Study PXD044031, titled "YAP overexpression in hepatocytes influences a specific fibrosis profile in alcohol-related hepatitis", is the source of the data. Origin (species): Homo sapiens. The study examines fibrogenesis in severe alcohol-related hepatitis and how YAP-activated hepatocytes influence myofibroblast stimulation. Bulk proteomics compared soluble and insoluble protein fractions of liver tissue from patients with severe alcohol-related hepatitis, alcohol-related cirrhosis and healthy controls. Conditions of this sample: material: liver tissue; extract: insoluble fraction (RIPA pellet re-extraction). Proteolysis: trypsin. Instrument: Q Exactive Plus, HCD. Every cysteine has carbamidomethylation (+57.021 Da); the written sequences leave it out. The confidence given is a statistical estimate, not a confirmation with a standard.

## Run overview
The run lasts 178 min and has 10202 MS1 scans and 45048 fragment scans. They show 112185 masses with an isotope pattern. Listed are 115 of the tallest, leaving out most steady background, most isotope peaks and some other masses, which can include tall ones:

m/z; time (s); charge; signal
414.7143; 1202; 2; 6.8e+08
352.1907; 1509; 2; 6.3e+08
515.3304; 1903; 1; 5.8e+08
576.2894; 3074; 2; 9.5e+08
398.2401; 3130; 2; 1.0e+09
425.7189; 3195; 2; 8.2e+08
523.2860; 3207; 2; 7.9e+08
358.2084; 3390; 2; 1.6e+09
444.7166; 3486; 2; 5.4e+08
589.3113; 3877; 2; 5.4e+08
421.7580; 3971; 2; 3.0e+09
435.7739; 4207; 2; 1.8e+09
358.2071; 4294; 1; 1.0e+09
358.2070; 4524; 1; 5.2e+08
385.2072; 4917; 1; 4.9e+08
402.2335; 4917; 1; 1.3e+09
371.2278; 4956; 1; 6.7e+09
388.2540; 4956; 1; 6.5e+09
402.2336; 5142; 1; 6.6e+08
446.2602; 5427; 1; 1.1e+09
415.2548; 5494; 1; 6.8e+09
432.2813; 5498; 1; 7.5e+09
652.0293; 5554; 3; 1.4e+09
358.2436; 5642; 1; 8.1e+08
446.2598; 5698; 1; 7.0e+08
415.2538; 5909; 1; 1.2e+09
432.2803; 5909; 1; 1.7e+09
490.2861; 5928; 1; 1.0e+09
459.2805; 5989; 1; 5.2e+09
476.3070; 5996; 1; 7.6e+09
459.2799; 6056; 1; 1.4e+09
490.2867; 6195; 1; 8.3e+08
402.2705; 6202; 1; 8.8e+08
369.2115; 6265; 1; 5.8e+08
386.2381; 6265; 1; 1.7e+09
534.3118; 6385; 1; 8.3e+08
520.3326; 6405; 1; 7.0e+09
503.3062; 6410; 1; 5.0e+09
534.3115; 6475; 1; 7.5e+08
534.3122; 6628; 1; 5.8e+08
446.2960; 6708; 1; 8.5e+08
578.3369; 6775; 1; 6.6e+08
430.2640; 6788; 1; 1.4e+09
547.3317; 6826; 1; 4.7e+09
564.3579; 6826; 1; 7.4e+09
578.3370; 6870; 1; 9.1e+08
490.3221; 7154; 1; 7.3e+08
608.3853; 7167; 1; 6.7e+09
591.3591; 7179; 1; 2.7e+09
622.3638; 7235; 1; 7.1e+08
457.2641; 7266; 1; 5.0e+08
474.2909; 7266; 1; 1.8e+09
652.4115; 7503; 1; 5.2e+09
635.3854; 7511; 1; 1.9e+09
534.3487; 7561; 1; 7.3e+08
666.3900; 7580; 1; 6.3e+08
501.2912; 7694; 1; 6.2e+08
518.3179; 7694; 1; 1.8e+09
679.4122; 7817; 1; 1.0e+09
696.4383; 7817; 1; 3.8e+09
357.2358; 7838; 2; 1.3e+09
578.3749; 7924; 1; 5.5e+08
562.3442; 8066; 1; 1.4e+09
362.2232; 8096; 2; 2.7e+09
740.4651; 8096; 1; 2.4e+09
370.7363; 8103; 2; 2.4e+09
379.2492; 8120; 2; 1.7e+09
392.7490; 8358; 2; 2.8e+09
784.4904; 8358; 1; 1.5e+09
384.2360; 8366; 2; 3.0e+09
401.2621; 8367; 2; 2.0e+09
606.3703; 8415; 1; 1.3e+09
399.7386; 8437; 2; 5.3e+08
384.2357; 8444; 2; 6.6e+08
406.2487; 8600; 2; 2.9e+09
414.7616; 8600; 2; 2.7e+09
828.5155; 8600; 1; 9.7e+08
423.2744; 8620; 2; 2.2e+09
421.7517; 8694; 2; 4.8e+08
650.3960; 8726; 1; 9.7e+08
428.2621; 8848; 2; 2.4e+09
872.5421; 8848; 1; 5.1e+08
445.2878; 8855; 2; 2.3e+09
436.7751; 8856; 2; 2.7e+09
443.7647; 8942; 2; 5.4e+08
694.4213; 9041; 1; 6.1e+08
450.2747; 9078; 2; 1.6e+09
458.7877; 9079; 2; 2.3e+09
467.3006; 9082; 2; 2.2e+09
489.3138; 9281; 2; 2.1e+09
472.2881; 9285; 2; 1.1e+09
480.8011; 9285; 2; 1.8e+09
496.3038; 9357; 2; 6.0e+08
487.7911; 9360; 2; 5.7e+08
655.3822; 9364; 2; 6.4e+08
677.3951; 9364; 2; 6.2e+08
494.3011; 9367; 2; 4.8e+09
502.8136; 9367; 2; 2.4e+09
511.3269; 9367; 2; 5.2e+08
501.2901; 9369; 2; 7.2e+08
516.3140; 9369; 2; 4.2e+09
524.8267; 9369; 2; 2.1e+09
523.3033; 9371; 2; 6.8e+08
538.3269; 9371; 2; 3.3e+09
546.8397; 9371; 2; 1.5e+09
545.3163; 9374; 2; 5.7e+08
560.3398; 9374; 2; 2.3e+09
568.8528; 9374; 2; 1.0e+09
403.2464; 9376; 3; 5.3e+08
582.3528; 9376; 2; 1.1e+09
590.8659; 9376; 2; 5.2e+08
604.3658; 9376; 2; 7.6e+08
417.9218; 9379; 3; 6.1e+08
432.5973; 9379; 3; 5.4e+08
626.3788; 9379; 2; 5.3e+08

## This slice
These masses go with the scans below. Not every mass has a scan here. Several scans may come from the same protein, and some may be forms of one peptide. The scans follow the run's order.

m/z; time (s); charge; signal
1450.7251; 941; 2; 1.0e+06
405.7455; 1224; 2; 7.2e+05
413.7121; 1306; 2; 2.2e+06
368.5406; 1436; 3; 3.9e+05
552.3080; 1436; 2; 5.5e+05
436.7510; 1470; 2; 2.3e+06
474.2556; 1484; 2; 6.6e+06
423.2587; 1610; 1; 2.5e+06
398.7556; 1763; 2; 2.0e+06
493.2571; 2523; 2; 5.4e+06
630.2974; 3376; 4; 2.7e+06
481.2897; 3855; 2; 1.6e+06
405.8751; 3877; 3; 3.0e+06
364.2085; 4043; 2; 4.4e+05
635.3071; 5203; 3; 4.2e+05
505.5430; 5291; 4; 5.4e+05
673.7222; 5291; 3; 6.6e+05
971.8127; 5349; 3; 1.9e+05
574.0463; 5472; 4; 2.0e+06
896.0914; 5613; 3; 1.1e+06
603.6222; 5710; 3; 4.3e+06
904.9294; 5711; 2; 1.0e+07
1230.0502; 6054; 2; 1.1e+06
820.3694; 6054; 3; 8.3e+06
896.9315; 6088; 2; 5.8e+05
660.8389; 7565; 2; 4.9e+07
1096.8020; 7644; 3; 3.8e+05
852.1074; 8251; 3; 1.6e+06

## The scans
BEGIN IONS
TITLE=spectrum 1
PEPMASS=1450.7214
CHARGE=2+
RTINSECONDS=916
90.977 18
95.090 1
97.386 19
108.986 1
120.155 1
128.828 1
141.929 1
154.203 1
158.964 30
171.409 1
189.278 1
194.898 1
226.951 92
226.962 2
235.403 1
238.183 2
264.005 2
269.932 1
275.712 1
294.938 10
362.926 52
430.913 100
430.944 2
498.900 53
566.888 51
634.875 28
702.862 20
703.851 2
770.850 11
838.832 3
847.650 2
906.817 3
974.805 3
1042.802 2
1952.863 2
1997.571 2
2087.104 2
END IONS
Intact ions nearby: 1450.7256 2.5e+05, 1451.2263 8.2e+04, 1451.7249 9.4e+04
Call: unidentified

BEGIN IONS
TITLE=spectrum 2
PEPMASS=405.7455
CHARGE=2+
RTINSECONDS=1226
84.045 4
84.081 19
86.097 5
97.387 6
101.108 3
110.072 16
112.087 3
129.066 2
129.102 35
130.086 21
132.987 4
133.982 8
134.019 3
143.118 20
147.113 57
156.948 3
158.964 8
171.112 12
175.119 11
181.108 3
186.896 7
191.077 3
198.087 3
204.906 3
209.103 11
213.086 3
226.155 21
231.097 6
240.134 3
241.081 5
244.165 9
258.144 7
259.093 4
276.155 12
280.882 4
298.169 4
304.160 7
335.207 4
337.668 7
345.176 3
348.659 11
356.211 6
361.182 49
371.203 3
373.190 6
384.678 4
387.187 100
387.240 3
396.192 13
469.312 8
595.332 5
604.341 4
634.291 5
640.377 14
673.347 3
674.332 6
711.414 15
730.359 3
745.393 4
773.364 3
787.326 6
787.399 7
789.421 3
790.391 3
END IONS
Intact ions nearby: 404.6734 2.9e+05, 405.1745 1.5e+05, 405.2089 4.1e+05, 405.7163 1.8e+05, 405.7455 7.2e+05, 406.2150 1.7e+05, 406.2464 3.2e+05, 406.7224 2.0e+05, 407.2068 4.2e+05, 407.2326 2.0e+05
Call: VAGNPKPK
Confidence: 0.99
Protein: Palladin (PALLD, Q8WX93)
Fragment assignments: y1 147.113; y1-18 129.102; y1-17 130.086; y2-18 226.155; a2 143.118; imm K-17 84.081; y7 711.414; y6 640.377; b2 171.112; y2 244.165; y4 469.312; y7(2+) 356.211; imm K 101.108

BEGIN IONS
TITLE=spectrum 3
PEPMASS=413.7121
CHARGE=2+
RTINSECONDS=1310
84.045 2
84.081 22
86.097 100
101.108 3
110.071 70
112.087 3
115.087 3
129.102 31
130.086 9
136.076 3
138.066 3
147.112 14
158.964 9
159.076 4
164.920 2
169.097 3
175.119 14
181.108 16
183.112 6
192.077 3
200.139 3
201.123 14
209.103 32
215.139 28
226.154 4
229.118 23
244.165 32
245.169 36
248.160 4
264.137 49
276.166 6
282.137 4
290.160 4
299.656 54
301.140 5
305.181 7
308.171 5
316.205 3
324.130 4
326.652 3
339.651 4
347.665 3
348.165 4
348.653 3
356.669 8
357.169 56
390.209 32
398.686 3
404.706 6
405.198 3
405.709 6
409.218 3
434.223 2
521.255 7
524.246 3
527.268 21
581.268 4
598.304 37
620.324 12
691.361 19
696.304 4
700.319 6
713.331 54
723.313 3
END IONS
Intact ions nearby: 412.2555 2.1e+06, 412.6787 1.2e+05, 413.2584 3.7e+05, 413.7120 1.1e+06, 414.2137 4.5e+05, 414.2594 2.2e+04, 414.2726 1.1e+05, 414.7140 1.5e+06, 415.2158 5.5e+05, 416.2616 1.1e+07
Call: IDAHNTR
Confidence: 0.99
Protein: Ketohexokinase (KHK, P50053)
Fragment assignments: imm L/I 86.097; imm H 110.071; y6(2+) 357.169; y5(2+) 299.656; y6 713.331; y4(2+) 264.137; y5 598.304; y3 390.209; int. AH 209.103; b2 229.118; y4 527.268; int. AH-28 181.108; y1 175.119; a2 201.123; y2 276.166; precursor-18(2+) 404.706; int. DAH 324.130; y6-18(2+) 348.165; y6-17 696.304; imm R-17 112.087; y6-17(2+) 348.653; b6(2+) 326.652; precursor-17(2+) 405.198

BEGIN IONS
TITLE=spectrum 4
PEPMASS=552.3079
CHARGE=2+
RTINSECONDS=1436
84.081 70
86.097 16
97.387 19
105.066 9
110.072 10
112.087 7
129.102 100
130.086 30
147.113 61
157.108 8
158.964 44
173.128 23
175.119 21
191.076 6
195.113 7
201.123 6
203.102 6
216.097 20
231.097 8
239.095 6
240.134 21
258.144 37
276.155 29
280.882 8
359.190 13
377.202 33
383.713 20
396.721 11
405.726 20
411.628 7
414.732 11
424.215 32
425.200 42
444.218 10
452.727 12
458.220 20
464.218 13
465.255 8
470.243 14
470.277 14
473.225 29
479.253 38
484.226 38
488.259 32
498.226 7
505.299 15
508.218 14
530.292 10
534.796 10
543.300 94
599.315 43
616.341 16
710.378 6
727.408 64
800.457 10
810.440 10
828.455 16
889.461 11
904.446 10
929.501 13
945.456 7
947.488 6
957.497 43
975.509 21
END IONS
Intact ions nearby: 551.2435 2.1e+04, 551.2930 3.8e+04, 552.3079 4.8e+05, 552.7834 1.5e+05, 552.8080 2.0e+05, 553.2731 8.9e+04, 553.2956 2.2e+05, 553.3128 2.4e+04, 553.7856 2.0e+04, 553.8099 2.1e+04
Call: REALEKTEK
Confidence: 0.99
Protein: Alpha-actinin-4 (ACTN4, O43707)
Fragment assignments: y1-18 129.102; precursor-18(2+) 543.300; imm K-17 84.081; b6 727.408; y1 147.113; b8 957.497; b5 599.315; b8(2+) 479.253; y2-18 258.144; y3 377.202; y1-17 130.086; y2 276.155; b7-18(2+) 405.726; imm L/I 86.097; b7 828.455; y4 505.299; b8-18(2+) 470.243; y3-18 359.190; y8-18 929.501; b7(2+) 414.732; y7-18 800.457; b7-18 810.440; int. TE 231.097; y8-18(2+) 465.255; imm R-17 112.087; b6-17 710.378; int. TE-28 203.102

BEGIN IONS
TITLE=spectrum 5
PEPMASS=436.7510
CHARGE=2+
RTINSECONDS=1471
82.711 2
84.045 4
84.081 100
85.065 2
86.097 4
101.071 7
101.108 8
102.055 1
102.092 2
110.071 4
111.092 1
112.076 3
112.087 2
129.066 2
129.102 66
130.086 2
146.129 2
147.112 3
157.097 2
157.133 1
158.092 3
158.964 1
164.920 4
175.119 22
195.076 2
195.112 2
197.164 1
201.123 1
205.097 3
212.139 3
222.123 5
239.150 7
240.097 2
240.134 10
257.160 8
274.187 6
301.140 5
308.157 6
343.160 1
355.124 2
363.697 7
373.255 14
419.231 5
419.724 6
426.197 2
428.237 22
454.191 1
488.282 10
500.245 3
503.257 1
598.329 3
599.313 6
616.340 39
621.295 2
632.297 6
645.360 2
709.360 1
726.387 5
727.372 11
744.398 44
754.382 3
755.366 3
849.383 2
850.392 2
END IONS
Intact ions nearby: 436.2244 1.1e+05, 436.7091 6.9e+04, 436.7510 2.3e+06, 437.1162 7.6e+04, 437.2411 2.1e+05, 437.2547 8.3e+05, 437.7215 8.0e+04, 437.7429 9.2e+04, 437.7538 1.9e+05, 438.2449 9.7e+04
Call: KQQDVVR
Confidence: 0.99
Protein: SH3 domain-binding glutamic acid-rich-like protein 2 (SH3BGRL2, Q9UJC5)
Fragment assignments: imm K-17 84.081; y6 744.398; y5 616.340; precursor-17(2+) 428.237; y1 175.119; y3 373.255; y6-17 727.372; y4 488.282; b2-17 240.134; a1 101.108; b2 257.160; b2-18 239.150; imm Q 101.071; y6-18(2+) 363.697; y2 274.187; b5 599.313; y6-18 726.387; imm Q-17 84.045; y1-17 158.092; y5-18 598.329; b4 500.245; imm R-17 112.087; int. QDV 343.160

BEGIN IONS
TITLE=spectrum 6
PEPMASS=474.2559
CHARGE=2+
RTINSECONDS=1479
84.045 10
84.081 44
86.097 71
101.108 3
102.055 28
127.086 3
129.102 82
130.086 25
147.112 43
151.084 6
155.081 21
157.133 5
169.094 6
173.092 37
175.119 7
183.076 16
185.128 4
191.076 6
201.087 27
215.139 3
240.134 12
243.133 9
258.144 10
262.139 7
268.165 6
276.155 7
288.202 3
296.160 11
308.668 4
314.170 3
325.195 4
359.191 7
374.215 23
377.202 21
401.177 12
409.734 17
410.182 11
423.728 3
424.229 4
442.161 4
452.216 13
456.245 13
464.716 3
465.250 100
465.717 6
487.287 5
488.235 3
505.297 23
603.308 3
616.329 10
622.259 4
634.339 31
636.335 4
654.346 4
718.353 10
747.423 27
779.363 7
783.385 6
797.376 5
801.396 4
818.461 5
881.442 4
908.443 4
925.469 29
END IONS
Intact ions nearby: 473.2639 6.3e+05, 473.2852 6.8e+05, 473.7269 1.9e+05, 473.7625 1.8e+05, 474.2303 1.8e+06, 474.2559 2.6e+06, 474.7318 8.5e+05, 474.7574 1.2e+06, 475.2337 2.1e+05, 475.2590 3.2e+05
Compared with scan 4, the neutral mass is about 156.10 Da lighter. Shared peaks include that scan's y1, y2, y3 and y4. Shifted by that mass: that scan's b8 to 801.396 (b7 here).
Call: EALEKTEK
Confidence: 0.99
Protein: Alpha-actinin-4 (ACTN4, O43707)
Fragment assignments: precursor-18(2+) 465.250; y1-18 129.102; imm L/I 86.097; imm K-17 84.081; y1 147.112; a2 173.092; y5 634.339; a1 102.055; b2 201.087; y6 747.423; y1-17 130.086; y6(2+) 374.215; y4 505.297; y3 377.202; y7(2+) 409.734; b2-18 183.076; b3-18 296.160; y2-18 258.144; y5-18 616.329; imm E-18 84.045; int. LE 243.133; y3-18 359.191; y2 276.155; b7-18 783.385; int. AL-28 157.133; y7 818.461; y4-18 487.287; y5-18(2+) 308.668; b6-18 654.346; int. AL 185.128; b7 801.396; int. LE-28 215.139; int. EKTE 488.235; imm K 101.108; b3 314.170

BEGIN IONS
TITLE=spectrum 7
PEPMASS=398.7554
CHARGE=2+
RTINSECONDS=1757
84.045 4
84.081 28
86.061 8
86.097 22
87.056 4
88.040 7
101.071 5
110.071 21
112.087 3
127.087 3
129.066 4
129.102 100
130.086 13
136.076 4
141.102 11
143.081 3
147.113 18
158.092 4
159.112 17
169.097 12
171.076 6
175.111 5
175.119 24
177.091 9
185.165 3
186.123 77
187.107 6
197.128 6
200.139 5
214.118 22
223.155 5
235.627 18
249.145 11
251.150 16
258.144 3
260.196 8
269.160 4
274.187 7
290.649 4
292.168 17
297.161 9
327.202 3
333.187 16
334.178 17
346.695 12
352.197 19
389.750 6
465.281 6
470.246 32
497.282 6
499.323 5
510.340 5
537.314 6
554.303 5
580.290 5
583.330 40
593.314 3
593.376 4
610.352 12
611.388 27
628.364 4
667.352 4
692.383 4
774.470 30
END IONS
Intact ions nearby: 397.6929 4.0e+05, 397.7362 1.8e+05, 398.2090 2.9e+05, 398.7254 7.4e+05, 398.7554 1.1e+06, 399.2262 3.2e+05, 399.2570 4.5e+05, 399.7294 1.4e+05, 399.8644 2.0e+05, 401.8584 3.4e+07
Call: GKTLHIK
Confidence: 0.60
Other possibilities: anything else - 0.40
Fragment assignments: y1-18 129.102; b2 186.123; imm K-17 84.081; y5 611.388; imm L/I 86.097; imm H 110.071; int. TLH 352.197; y1 147.113; y1-17 130.086; b2-17 169.097; y2 260.196; precursor-18(2+) 389.750; int. TLHI 465.281; b5 537.314; y4 510.340; b5(2+) 269.160; y5-18 593.376
Likely interfering peptide: NVLHSAR, 2+, precursor 398.73. Ions: y1 175.119; b2 214.118; b3 327.202; y3 333.187; y4 470.246; y5 583.330

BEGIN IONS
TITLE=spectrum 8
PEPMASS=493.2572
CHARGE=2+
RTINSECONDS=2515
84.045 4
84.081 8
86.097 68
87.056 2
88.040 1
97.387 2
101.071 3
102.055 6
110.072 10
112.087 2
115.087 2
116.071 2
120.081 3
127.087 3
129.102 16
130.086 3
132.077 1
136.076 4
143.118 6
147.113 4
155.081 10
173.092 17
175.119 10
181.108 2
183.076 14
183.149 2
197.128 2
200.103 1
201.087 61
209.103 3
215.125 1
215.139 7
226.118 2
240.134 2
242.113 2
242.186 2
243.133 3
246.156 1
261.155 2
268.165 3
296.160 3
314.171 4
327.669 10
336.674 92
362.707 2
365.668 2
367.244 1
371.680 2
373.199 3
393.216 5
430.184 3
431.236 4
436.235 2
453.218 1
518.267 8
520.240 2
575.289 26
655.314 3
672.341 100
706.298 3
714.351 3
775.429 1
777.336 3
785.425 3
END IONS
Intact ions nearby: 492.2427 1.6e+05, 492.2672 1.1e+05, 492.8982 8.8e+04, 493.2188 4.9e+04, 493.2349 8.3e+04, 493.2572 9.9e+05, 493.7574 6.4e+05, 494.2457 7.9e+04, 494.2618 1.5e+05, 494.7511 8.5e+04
Call: EALPGSGQAR
Confidence: 0.99
Protein: Putative protein-lysine deacylase ABHD14B (ABHD14B, Q96IU4)
Fragment assignments: y7 672.341; y7(2+) 336.674; imm L/I 86.097; b2 201.087; y6 575.289; a2 173.092; b2-18 183.076; int. PG 155.081; y1 175.119; y7-18(2+) 327.669; y5 518.267; a1 102.055; y8(2+) 393.216; y4 431.236; b3 314.171; imm E-18 84.045; int. LPG 268.165; y8 785.425; b3-18 296.160; int. PG-28 127.087; y7-17 655.314; imm Q 101.071; int. PGS 242.113; imm R-17 112.087; int. QA 200.103; y2 246.156

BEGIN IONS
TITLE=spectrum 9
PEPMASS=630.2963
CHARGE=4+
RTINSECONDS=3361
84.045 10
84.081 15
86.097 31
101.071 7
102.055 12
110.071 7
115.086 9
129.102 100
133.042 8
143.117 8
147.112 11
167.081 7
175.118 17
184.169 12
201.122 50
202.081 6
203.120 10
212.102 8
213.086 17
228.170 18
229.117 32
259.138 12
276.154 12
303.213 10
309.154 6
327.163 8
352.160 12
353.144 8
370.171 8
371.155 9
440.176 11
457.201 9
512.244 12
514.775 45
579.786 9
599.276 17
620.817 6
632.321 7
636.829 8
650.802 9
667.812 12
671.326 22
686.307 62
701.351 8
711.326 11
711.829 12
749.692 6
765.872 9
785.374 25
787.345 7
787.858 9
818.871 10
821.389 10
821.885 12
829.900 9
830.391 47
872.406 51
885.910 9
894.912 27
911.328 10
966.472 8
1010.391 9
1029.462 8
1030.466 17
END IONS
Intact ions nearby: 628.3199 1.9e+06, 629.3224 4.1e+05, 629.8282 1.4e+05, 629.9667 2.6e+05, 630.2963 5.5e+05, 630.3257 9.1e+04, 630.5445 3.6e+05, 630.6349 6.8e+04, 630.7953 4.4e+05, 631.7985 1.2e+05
Call: GLRPSCPNSQSPVKVEETCGCR
Confidence: 0.90
Protein: von Willebrand factor (VWF, P04275)
Fragment assignments: imm L/I 86.097; b6 671.326; y1 175.118; imm K-17 84.081; y12(2+) iso1 711.829; imm E 102.055; y11(2+) 667.812; y12(2+) 711.326; y7 911.328; imm E-18 84.045; y14(2+) 818.871; y8 1010.391; imm C(cam) 133.042; b6-18(2+) 327.163; a2 143.117; imm Q 101.071

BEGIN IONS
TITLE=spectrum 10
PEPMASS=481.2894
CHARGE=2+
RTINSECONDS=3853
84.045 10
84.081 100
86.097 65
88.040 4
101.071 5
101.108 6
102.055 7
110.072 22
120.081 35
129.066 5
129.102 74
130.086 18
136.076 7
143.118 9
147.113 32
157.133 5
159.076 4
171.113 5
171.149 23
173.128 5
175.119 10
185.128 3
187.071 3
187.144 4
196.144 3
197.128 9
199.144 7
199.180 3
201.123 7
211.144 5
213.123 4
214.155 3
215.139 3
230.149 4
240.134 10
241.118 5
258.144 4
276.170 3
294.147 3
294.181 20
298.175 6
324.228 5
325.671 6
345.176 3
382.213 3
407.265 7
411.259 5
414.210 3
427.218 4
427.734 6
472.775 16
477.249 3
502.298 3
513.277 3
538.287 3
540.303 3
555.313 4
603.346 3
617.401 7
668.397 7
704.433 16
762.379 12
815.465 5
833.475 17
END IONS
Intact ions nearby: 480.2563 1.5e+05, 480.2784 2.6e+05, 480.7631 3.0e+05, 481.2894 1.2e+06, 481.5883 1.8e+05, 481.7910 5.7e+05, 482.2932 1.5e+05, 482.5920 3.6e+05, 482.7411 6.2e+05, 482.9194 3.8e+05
Call: KESPLLFK
Confidence: 0.99
Protein: Moesin (MSN, P26038)
Fragment assignments: imm K-17 84.081; y1-18 129.102; imm L/I 86.097; imm F 120.081; y1 147.113; y2 294.181; y1-17 130.086; y7 833.475; precursor-17(2+) 472.775; y6 704.433; b2-18 240.134; imm E-18 84.045; b6 668.397; imm E 102.055; y3 407.265; y5 617.401; a1 101.108; int. SPL 298.175; int. PLL 324.228; b2-17 241.118; int. PL 211.144; int. SPLL 411.259; b7 815.465; b2 258.144; b5 555.313; a2 230.149; int. ESPL 427.218; y2-18 276.170; b3 345.176; b5-17 538.287

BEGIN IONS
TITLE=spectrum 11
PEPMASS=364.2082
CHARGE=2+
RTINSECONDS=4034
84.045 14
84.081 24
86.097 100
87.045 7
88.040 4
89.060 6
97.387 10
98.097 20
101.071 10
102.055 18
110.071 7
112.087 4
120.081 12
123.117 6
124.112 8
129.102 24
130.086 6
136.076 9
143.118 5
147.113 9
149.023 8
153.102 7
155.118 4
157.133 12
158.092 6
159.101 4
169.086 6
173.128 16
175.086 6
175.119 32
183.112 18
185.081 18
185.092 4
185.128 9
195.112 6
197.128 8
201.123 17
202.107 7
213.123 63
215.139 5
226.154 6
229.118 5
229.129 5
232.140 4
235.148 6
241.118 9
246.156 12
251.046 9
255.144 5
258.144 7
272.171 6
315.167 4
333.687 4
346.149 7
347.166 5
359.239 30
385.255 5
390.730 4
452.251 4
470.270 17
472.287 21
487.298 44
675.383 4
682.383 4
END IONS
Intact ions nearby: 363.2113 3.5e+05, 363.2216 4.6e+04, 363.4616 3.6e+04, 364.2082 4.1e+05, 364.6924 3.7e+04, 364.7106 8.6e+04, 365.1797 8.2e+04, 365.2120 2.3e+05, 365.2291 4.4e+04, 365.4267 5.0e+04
Call: (+42.01)-AAASPLR
Confidence: 0.95
Protein: Tetratricopeptide repeat protein 38 (TTC38, Q5R3I4)
Fragment assignments: imm L/I 86.097; y1 175.119; y4 472.287; y1-17 158.092; y3 385.255; imm R-17 112.087; b2 185.092

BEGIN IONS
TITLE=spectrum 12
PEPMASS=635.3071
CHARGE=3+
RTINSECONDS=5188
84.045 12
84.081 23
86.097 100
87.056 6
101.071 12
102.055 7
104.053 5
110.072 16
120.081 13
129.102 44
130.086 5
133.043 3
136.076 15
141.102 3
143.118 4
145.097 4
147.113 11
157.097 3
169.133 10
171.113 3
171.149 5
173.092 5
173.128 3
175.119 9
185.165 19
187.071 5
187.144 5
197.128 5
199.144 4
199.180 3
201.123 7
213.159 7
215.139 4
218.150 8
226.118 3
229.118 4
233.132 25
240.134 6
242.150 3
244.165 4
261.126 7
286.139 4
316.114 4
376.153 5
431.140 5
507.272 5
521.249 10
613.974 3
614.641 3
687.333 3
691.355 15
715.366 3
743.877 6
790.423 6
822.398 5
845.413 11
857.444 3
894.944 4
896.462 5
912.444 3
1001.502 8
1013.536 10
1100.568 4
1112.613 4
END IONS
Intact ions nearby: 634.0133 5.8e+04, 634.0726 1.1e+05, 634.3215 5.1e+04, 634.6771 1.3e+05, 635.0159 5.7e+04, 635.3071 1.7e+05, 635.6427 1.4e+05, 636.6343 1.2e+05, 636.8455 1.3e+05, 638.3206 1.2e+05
Call: M(+15.99)LDAEDIVNTARPDEKA
Confidence: 0.75
Other possibilities: anything else - 0.25
Protein: Alpha-actinin-4 (ACTN4, O43707), if the peptide is right
Fragment assignments: imm L/I 86.097; a2 233.132; imm K-17 84.081; imm E-18 84.045; y9 1001.502; y2 218.150; imm E 102.055; y2-17 201.123; b2 261.126; imm N 87.056; b2-64 197.128; b3 376.153; int. DAED 431.140; y15(2+) 822.398; imm M 104.053; y10 1100.568; int. DAE 316.114; precursor-64(3+) 613.974; y6 715.366

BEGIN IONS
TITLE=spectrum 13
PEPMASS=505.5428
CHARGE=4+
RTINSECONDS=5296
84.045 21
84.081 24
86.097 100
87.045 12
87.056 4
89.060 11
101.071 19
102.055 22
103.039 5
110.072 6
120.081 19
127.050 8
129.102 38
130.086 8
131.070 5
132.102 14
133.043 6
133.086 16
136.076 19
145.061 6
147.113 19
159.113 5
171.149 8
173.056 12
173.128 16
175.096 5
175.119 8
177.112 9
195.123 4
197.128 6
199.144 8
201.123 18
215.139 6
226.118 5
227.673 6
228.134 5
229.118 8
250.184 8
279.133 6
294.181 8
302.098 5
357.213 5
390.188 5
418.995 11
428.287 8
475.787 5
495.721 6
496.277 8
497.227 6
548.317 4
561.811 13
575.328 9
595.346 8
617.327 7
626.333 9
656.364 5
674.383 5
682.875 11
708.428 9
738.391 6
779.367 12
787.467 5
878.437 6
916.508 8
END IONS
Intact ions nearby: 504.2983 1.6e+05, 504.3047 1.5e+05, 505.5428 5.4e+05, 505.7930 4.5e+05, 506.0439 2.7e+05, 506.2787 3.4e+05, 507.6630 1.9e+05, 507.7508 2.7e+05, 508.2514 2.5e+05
Call: VKTVVQLEGDNKLVTTFK
Confidence: 0.99
Protein: Fatty acid-binding protein, liver (FABP1, P07148) (or a close relative)
Fragment assignments: imm L/I 86.097; y1-18 129.102; imm K-17 84.081; imm E 102.055; imm E-18 84.045; imm Q 101.071; y1 147.113; imm F 120.081; y10(2+) 561.811; y12(2+) 682.875; y11(2+) 626.333; y6 708.428; y2 294.181; y1-17 130.086; y4 496.277; y5 595.346; b4 428.287; y11-18(2+) 617.327; y13-17(2+) 738.391; int. EGD 302.098; b12(2+) 656.364; y8(2+) 475.787; imm N 87.056

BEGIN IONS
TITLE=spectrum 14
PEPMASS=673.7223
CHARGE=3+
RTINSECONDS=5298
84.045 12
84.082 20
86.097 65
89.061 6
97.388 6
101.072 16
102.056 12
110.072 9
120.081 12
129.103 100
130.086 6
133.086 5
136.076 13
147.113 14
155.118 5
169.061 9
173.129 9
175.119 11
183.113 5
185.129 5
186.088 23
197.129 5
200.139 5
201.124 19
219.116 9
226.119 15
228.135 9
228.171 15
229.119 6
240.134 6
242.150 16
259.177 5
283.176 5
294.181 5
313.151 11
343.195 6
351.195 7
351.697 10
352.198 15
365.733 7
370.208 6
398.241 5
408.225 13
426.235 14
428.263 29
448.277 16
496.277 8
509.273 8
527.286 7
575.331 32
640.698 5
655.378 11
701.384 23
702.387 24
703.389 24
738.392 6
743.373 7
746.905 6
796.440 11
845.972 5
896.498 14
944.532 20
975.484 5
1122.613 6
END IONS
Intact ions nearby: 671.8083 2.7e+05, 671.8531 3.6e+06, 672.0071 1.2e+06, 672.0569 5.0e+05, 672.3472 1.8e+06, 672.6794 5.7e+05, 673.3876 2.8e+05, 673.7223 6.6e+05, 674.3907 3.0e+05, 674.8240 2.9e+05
The same neutral mass as scan 13, at another charge and at about the same time. Recurring here: that scan's y1, y2 and y4.
Call: VKTVVQLEGDNKLVTTFK
Confidence: 0.90
Protein: Fatty acid-binding protein, liver (FABP1, P07148) (or a close relative)
Fragment assignments: y1-18 129.103; imm L/I 86.097; imm K-17 84.082; imm Q 101.072; b2 228.171; y1 147.113; y16(2+) 896.498; imm E-18 84.045; imm F 120.081; imm E 102.056; y14(2+) 796.440; y4 496.277; y1-17 130.086; y13-17(2+) 738.392; y13(2+) 746.905; y10 1122.613; y2 294.181; y15(2+) 845.972; y17(3+) 640.698

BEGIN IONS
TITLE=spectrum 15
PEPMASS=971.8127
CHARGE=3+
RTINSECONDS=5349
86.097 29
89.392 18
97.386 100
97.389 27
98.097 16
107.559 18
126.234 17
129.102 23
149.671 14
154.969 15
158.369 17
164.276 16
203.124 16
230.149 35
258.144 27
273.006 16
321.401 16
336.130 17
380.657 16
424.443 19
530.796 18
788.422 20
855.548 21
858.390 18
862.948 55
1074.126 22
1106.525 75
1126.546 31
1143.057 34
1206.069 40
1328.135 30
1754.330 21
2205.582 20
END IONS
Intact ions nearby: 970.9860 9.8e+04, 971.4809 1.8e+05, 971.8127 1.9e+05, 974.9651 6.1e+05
Call: KEYVEPELHIN(+0.98)DLWRVWQWDEK
Confidence: 0.20
Other possibilities: KEYVEPELHINDLWRVWQWDEK via the M+1 peak - 0.15; anything else - 0.65
Either deamidation, or the instrument picked a heavier isotope.
Protein: Transcription elongation factor SPT6 (SUPT6H, Q7KZ85), if the peptide is right
Fragment assignments under the best match: a2 230.149; imm L/I 86.097; b2 258.144; y1-18 129.102; b7-17 858.390

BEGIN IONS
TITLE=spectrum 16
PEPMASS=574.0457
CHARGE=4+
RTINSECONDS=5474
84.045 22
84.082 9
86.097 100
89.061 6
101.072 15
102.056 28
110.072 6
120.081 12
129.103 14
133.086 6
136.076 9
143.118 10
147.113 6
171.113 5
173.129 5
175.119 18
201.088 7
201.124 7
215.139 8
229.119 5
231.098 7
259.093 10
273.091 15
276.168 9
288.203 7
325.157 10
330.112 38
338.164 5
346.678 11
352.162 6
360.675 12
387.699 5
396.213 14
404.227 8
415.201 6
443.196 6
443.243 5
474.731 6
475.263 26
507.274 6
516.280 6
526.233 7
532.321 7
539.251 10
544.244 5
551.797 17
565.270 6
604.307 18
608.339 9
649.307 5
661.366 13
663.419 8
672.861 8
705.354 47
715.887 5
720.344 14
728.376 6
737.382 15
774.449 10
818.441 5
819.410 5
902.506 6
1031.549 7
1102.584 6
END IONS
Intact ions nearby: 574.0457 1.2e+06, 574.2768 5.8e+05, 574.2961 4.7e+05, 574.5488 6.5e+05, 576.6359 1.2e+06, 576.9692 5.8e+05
Call: unknown

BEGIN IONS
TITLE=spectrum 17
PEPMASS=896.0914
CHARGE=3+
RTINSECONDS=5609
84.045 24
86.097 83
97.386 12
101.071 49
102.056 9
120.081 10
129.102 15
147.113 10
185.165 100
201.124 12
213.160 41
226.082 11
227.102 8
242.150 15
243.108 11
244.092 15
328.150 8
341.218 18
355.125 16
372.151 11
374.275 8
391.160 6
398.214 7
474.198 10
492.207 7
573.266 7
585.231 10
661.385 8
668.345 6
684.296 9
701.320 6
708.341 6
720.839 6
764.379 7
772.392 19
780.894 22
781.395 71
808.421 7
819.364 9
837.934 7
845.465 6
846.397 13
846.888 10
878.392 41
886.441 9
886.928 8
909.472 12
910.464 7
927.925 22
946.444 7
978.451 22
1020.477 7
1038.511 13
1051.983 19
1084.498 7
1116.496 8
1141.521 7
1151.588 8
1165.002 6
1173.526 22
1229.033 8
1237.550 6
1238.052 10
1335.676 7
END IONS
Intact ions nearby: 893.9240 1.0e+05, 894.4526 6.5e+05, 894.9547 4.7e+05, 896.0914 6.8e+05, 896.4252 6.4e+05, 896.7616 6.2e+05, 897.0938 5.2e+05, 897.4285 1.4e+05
Call: VIQNEFTVGEECELETM(+15.99)TGEKVK
Confidence: 0.99
Protein: Fatty acid-binding protein, liver (FABP1, P07148) (or a close relative)
Fragment assignments: a2 185.165; imm L/I 86.097; imm Q 101.071; y15(2+) 878.392; b2 213.160; imm E-18 84.045; y17(2+) 978.451; y16(2+) 927.925; y20(2+) 1173.526; y18(2+) 1051.983; b3 341.218; y1-18 129.102; int. IQ 242.150; int. NE 244.092; y9 1038.511; y15-64(2+) 846.397; y8 909.472; int. TV 201.124; int. QN 243.108; int. NE-18 226.082; int. QNE 372.151; y21(2+) iso1 1238.052; y1 147.113; imm F 120.081; imm E 102.056; y10 1151.588; y6 661.385; y3 374.275; y19(2+) 1116.496; y21-17(2+) 1229.033; int. NEFT 492.207; y17-64(2+) 946.444; y19-64(2+) 1084.498; y20-64(2+) 1141.521; y7 808.421; y12(2+) 720.839; int. NEF 391.160; y20-17(2+) 1165.002; y8-64 845.465; y21(2+) 1237.550

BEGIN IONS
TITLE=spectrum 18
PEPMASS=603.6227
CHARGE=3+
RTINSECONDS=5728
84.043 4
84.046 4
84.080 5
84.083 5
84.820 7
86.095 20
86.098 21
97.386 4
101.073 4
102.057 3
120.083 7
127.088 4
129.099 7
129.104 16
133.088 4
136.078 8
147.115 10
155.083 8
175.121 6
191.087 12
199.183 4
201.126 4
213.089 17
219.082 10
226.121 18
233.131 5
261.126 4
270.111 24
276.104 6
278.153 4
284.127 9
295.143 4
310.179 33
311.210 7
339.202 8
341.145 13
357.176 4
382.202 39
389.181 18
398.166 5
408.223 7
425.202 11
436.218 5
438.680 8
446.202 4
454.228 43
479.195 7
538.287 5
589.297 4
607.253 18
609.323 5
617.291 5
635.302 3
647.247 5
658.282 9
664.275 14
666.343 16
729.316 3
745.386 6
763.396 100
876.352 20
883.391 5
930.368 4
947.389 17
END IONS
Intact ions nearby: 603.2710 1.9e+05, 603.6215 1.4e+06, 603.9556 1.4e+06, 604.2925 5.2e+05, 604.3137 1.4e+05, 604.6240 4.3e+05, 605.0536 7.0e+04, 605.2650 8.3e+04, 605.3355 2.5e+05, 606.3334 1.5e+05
Call: M(+15.99)APYQGPDAVPGALDYK
Confidence: 0.99
Protein: Alpha-actinin-4 (ACTN4, O43707)
Fragment assignments: y7 763.396; int. PGALD 454.228; y7(2+) 382.202; y2 310.179; imm L/I 86.095; b8 876.352; b5 607.253; int. PYQ 389.181; b9 947.389; y6 666.343; b6 664.275; int. GPDA 341.145; a2 191.087; y3 425.202; b2 219.082; y1 147.115; int. PYQGPD 658.282; int. PGAL 339.202; imm Y 136.078; b4 479.195; y7-18 745.386; b6-17 647.247; b9-64 883.391; int. QGPD 398.166; imm K-17 84.080; y5 609.323; int. PGALDY 617.291; y4 538.287; imm Q-17 84.043; int. PYQG 446.202; b9-17 930.368; int. GALD 357.176

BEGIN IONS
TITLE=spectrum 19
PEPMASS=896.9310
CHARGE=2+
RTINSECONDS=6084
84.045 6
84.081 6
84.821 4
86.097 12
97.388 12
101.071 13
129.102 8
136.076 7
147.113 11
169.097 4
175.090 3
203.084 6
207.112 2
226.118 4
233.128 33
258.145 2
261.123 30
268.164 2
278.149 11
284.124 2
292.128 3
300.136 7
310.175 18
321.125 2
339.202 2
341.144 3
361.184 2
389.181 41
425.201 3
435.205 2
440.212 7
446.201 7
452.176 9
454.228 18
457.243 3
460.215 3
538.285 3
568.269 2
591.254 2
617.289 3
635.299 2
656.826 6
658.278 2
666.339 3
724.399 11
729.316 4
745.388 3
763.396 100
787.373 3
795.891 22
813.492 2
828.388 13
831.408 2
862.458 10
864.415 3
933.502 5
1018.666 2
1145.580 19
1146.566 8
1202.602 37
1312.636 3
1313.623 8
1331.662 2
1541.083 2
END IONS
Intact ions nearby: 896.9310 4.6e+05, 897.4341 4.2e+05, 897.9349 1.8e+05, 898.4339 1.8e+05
Compared with scan 18, the neutral mass is about 16.00 Da lighter. The peaks in common include scan 18's y1, y2, y3, y4, y6 and y7. Moved by the same mass: scan 18's b2 to 203.084, b5 to 591.254.
Call: MAPYQGPDAVPGALDYK
Confidence: 0.99
Protein: Alpha-actinin-4 (ACTN4, O43707)
Fragment assignments: y7 763.396; int. PYQ 389.181; y12 1202.602; int. PY-28 233.128; int. PY 261.123; y15(2+) 795.891; y11 1145.580; int. PGALD 454.228; y2 310.175; imm Q 101.071; imm L/I 86.097; y1 147.113; y8 862.458; y13-17 1313.623; y1-18 129.102; imm Y 136.076; b3 300.136; int. PYQG 446.201; b2 203.084; imm K-17 84.081; imm Q-17 84.045; y13-18(2+) 656.826; y9 933.502; int. PGA 226.118; int. AP 169.097; int. YQ 292.128; y6 666.339; y15-17(2+) 787.373; y4 538.285; a2 175.090; int. GPDA 341.144; int. PGALDY 617.289; y3 425.201; int. APYQ 460.215; y7-18 745.388; int. PDA 284.124; y16(2+) 831.408; int. PYQGPD 658.278; int. PGAL 339.202; int. AVP 268.164; b5 591.254

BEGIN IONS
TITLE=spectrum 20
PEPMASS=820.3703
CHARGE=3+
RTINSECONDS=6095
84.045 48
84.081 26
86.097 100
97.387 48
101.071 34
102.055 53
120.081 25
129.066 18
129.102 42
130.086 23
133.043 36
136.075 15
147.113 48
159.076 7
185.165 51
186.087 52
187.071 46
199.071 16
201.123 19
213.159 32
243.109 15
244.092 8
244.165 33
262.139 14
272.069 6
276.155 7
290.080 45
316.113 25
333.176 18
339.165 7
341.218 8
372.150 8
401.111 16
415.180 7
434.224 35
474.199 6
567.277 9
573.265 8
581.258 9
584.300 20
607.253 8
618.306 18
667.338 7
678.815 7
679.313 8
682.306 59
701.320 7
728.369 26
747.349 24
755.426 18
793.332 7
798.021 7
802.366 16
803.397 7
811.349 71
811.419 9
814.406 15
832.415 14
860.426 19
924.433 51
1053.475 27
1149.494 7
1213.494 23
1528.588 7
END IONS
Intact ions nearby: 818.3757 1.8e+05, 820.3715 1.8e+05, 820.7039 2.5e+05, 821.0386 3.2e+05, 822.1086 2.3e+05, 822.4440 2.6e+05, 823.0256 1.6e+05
Relative to scan 17, this peptide measures about 227.16 Da lighter. Shared peaks include scan 17's b2, b3 and y1. Shifted by that mass: that scan's y6 to 434.224 (y4 here), y7 to 581.258 (y5 here), y8 to 682.306 (y6 here), y9 to 811.349 (y7 here), y10 to 924.433 (y8 here).
Call: VIQNEFTVGEECELETM(+15.99)TGEK
Confidence: 0.99
Protein: Fatty acid-binding protein, liver (FABP1, P07148) (or a close relative)
Fragment assignments: imm L/I 86.097; y7 811.349; y6 682.306; imm E 102.055; a2 185.165; y8 924.433; imm E-18 84.045; y1 147.113; int. GE 187.071; int. EC 290.080; y1-18 129.102; imm C(cam) 133.043; y4 434.224; imm Q 101.071; b2 213.159; y9 1053.475; imm K-17 84.081; int. GEE 316.113; imm F 120.081; y7-64 747.349; y10 1213.494; y1-17 130.086; b5 584.300; int. TV 201.123; y6-64 618.306; y3 333.176; int. QN 243.109; b7-18 814.406; b7 832.415; b5-17 567.277; y5 581.258; int. NE 244.092; int. QNE 372.150; b3 341.218; y10(2+) 607.253; y2 276.155; int. TG 159.076; y7-18 793.332; int. VGEE 415.180; int. EC-18 272.069

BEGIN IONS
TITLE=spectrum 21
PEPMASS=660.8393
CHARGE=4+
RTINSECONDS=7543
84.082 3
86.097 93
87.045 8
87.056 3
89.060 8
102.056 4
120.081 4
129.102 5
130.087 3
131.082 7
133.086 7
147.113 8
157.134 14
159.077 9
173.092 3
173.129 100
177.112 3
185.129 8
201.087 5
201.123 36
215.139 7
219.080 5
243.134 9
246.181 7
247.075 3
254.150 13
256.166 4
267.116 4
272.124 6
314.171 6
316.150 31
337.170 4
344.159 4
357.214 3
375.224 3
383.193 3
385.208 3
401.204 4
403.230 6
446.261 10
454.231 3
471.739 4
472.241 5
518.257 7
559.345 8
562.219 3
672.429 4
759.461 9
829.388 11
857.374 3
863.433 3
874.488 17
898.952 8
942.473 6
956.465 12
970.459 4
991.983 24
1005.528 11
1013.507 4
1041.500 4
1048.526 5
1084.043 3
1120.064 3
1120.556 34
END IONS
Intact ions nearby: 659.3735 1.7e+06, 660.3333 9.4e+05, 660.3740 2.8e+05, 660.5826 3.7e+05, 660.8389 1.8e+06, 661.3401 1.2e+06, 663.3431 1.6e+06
Call: no peptide assigned

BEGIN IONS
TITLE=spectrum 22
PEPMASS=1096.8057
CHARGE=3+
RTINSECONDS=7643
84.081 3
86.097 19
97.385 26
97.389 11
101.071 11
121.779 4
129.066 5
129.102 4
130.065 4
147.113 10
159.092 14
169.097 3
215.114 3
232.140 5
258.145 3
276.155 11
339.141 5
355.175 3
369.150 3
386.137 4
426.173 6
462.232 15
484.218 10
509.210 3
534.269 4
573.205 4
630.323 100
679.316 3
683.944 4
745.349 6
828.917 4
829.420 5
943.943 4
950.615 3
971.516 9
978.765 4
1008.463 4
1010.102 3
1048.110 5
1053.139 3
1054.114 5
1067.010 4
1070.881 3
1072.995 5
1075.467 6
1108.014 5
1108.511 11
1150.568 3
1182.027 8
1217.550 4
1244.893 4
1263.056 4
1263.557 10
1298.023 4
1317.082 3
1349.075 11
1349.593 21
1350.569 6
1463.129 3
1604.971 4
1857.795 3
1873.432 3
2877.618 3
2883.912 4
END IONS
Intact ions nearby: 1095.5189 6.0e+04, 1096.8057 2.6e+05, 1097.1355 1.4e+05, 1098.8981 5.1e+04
Call: FAGGGGGGEYM(+15.99)EQEEDWDRDLLLDPAWEK via the M+2 peak
Confidence: 0.75
Other possibilities: FAGGGGGGEYM(+15.99)EQ(+0.98)EEDWDRDLLLDPAWEK via the M+1 peak - 0.15
Either deamidation, or the instrument picked a heavier isotope.
Protein: Alpha-actinin-3 (ACTN3, Q08043)
Fragment assignments under the best match: y5 630.323; imm L/I 86.097; y3 462.232; imm W 159.092; y2 276.155; imm Q 101.071; y1 147.113; int. PAWE 484.218; y8 971.516; y6 745.349; int. AG 129.066; y13(2+) iso1 829.420; y19(2+) 1217.550; y13(2+) 828.917; y1-18 129.102; y2-18 258.145; int. PA 169.097; int. PAW 355.175; imm K-17 84.081

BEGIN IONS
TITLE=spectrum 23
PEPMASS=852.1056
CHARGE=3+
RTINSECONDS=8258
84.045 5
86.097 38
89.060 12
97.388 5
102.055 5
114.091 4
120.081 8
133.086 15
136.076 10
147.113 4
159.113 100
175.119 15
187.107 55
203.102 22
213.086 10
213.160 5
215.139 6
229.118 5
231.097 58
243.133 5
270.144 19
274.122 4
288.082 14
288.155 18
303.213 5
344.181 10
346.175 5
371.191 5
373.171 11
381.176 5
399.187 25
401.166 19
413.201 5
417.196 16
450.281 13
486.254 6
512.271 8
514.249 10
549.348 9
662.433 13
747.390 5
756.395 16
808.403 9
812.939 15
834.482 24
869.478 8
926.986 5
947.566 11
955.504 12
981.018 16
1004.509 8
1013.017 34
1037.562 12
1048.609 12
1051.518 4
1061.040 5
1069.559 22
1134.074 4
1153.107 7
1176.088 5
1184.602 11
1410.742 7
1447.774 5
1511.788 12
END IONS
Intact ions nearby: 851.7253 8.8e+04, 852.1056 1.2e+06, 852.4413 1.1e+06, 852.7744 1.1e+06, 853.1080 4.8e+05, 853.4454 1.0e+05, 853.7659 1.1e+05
Call: SVTELN(+0.98)GDIITNTM(+15.99)TLGDIVFKR
Confidence: 0.99
Protein: Fatty acid-binding protein, liver (FABP1, P07148) (or a close relative)
Fragment assignments: a2 159.113; int. TE 231.097; b2 187.107; imm L/I 86.097; y18(2+) 1013.017; b4-18 399.187; y7 834.482; int. TE-28 203.102; y19(2+) 1069.559; int. LN(+0.98)GD 401.166; b3-18 270.144; b3 288.155; b4 417.196; y13(2+) 756.395; y18-64(2+) 981.018; y1 175.119; y14(2+) 812.939; int. N(+0.98)GD 288.082; y5 662.433; y3 450.281; y17(2+) 955.504; y13 1511.788; y19-64(2+) 1037.562; y9 1048.609; y8 947.566; y21(2+) 1184.602; int. TEL 344.181; int. TE-18 213.086; y4 549.348; b5-18 512.271; y18-17(2+) 1004.509; y15(2+) 869.478; imm F 120.081; y12 1410.742; int. IT 215.139; y16(2+) 926.986; y2 303.213; int. IV 213.160; int. EL 243.133; imm E-18 84.045; y19-17(2+) 1061.040; int. LN(+0.98) 229.118; imm E 102.055; y21-17(2+) 1176.088; y13-18(2+) 747.390; y20(2+) 1134.074

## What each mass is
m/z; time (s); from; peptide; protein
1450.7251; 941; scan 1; not assigned; -
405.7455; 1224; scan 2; VAGNPKPK; PALLD
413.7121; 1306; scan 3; IDAHNTR; KHK
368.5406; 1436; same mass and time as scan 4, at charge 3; REALEKTEK; ACTN4
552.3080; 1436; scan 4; REALEKTEK; ACTN4
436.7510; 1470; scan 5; KQQDVVR; SH3BGRL2
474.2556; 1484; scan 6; EALEKTEK; ACTN4
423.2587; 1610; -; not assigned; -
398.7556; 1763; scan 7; GKTLHIK (uncertain); -
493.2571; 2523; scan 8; EALPGSGQAR; ABHD14B
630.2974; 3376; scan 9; GLRPSCPNSQSPVKVEETCGCR; VWF
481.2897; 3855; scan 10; KESPLLFK; MSN
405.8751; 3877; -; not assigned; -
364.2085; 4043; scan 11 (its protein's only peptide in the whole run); (+42.01)-AAASPLR; TTC38 (rests on one peptide)
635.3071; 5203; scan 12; M(+15.99)LDAEDIVNTARPDEKA (uncertain); ACTN4, if the peptide is right
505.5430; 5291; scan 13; VKTVVQLEGDNKLVTTFK; FABP1 (or a close relative)
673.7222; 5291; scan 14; VKTVVQLEGDNKLVTTFK; FABP1 (or a close relative)
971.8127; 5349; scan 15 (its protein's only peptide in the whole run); KEYVEPELHIN(+0.98)DLWRVWQWDEK (only a guess); SUPT6H, if the peptide is right (rests on one peptide)
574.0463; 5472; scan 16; not assigned; -
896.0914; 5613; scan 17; VIQNEFTVGEECELETM(+15.99)TGEKVK; FABP1 (or a close relative)
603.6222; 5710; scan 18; M(+15.99)APYQGPDAVPGALDYK; ACTN4
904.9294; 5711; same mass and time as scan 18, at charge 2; M(+15.99)APYQGPDAVPGALDYK; ACTN4
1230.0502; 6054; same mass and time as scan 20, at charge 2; VIQNEFTVGEECELETM(+15.99)TGEK; FABP1 (or a close relative)
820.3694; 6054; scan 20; VIQNEFTVGEECELETM(+15.99)TGEK; FABP1 (or a close relative)
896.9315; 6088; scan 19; MAPYQGPDAVPGALDYK; ACTN4
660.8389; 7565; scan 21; not assigned; -
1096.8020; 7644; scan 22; FAGGGGGGEYM(+15.99)EQEEDWDRDLLLDPAWEK via the M+2 peak (uncertain); ACTN3
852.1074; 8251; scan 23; SVTELN(+0.98)GDIITNTM(+15.99)TLGDIVFKR; FABP1 (or a close relative)

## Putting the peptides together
- Scans 4, 6, 18 and 19: 3 peptides of Alpha-actinin-4 (ACTN4, O43707). These scans cover residues 513-521 and 883-899 of its 911 residues. Scan 12 may belong here too.
- Scans 13, 14, 17, 20 and 23: 4 peptides of Fatty acid-binding protein, liver (FABP1, P07148). These scans cover residues 58-96 and 100-122 of its 127 residues. Each could also come from a close relative.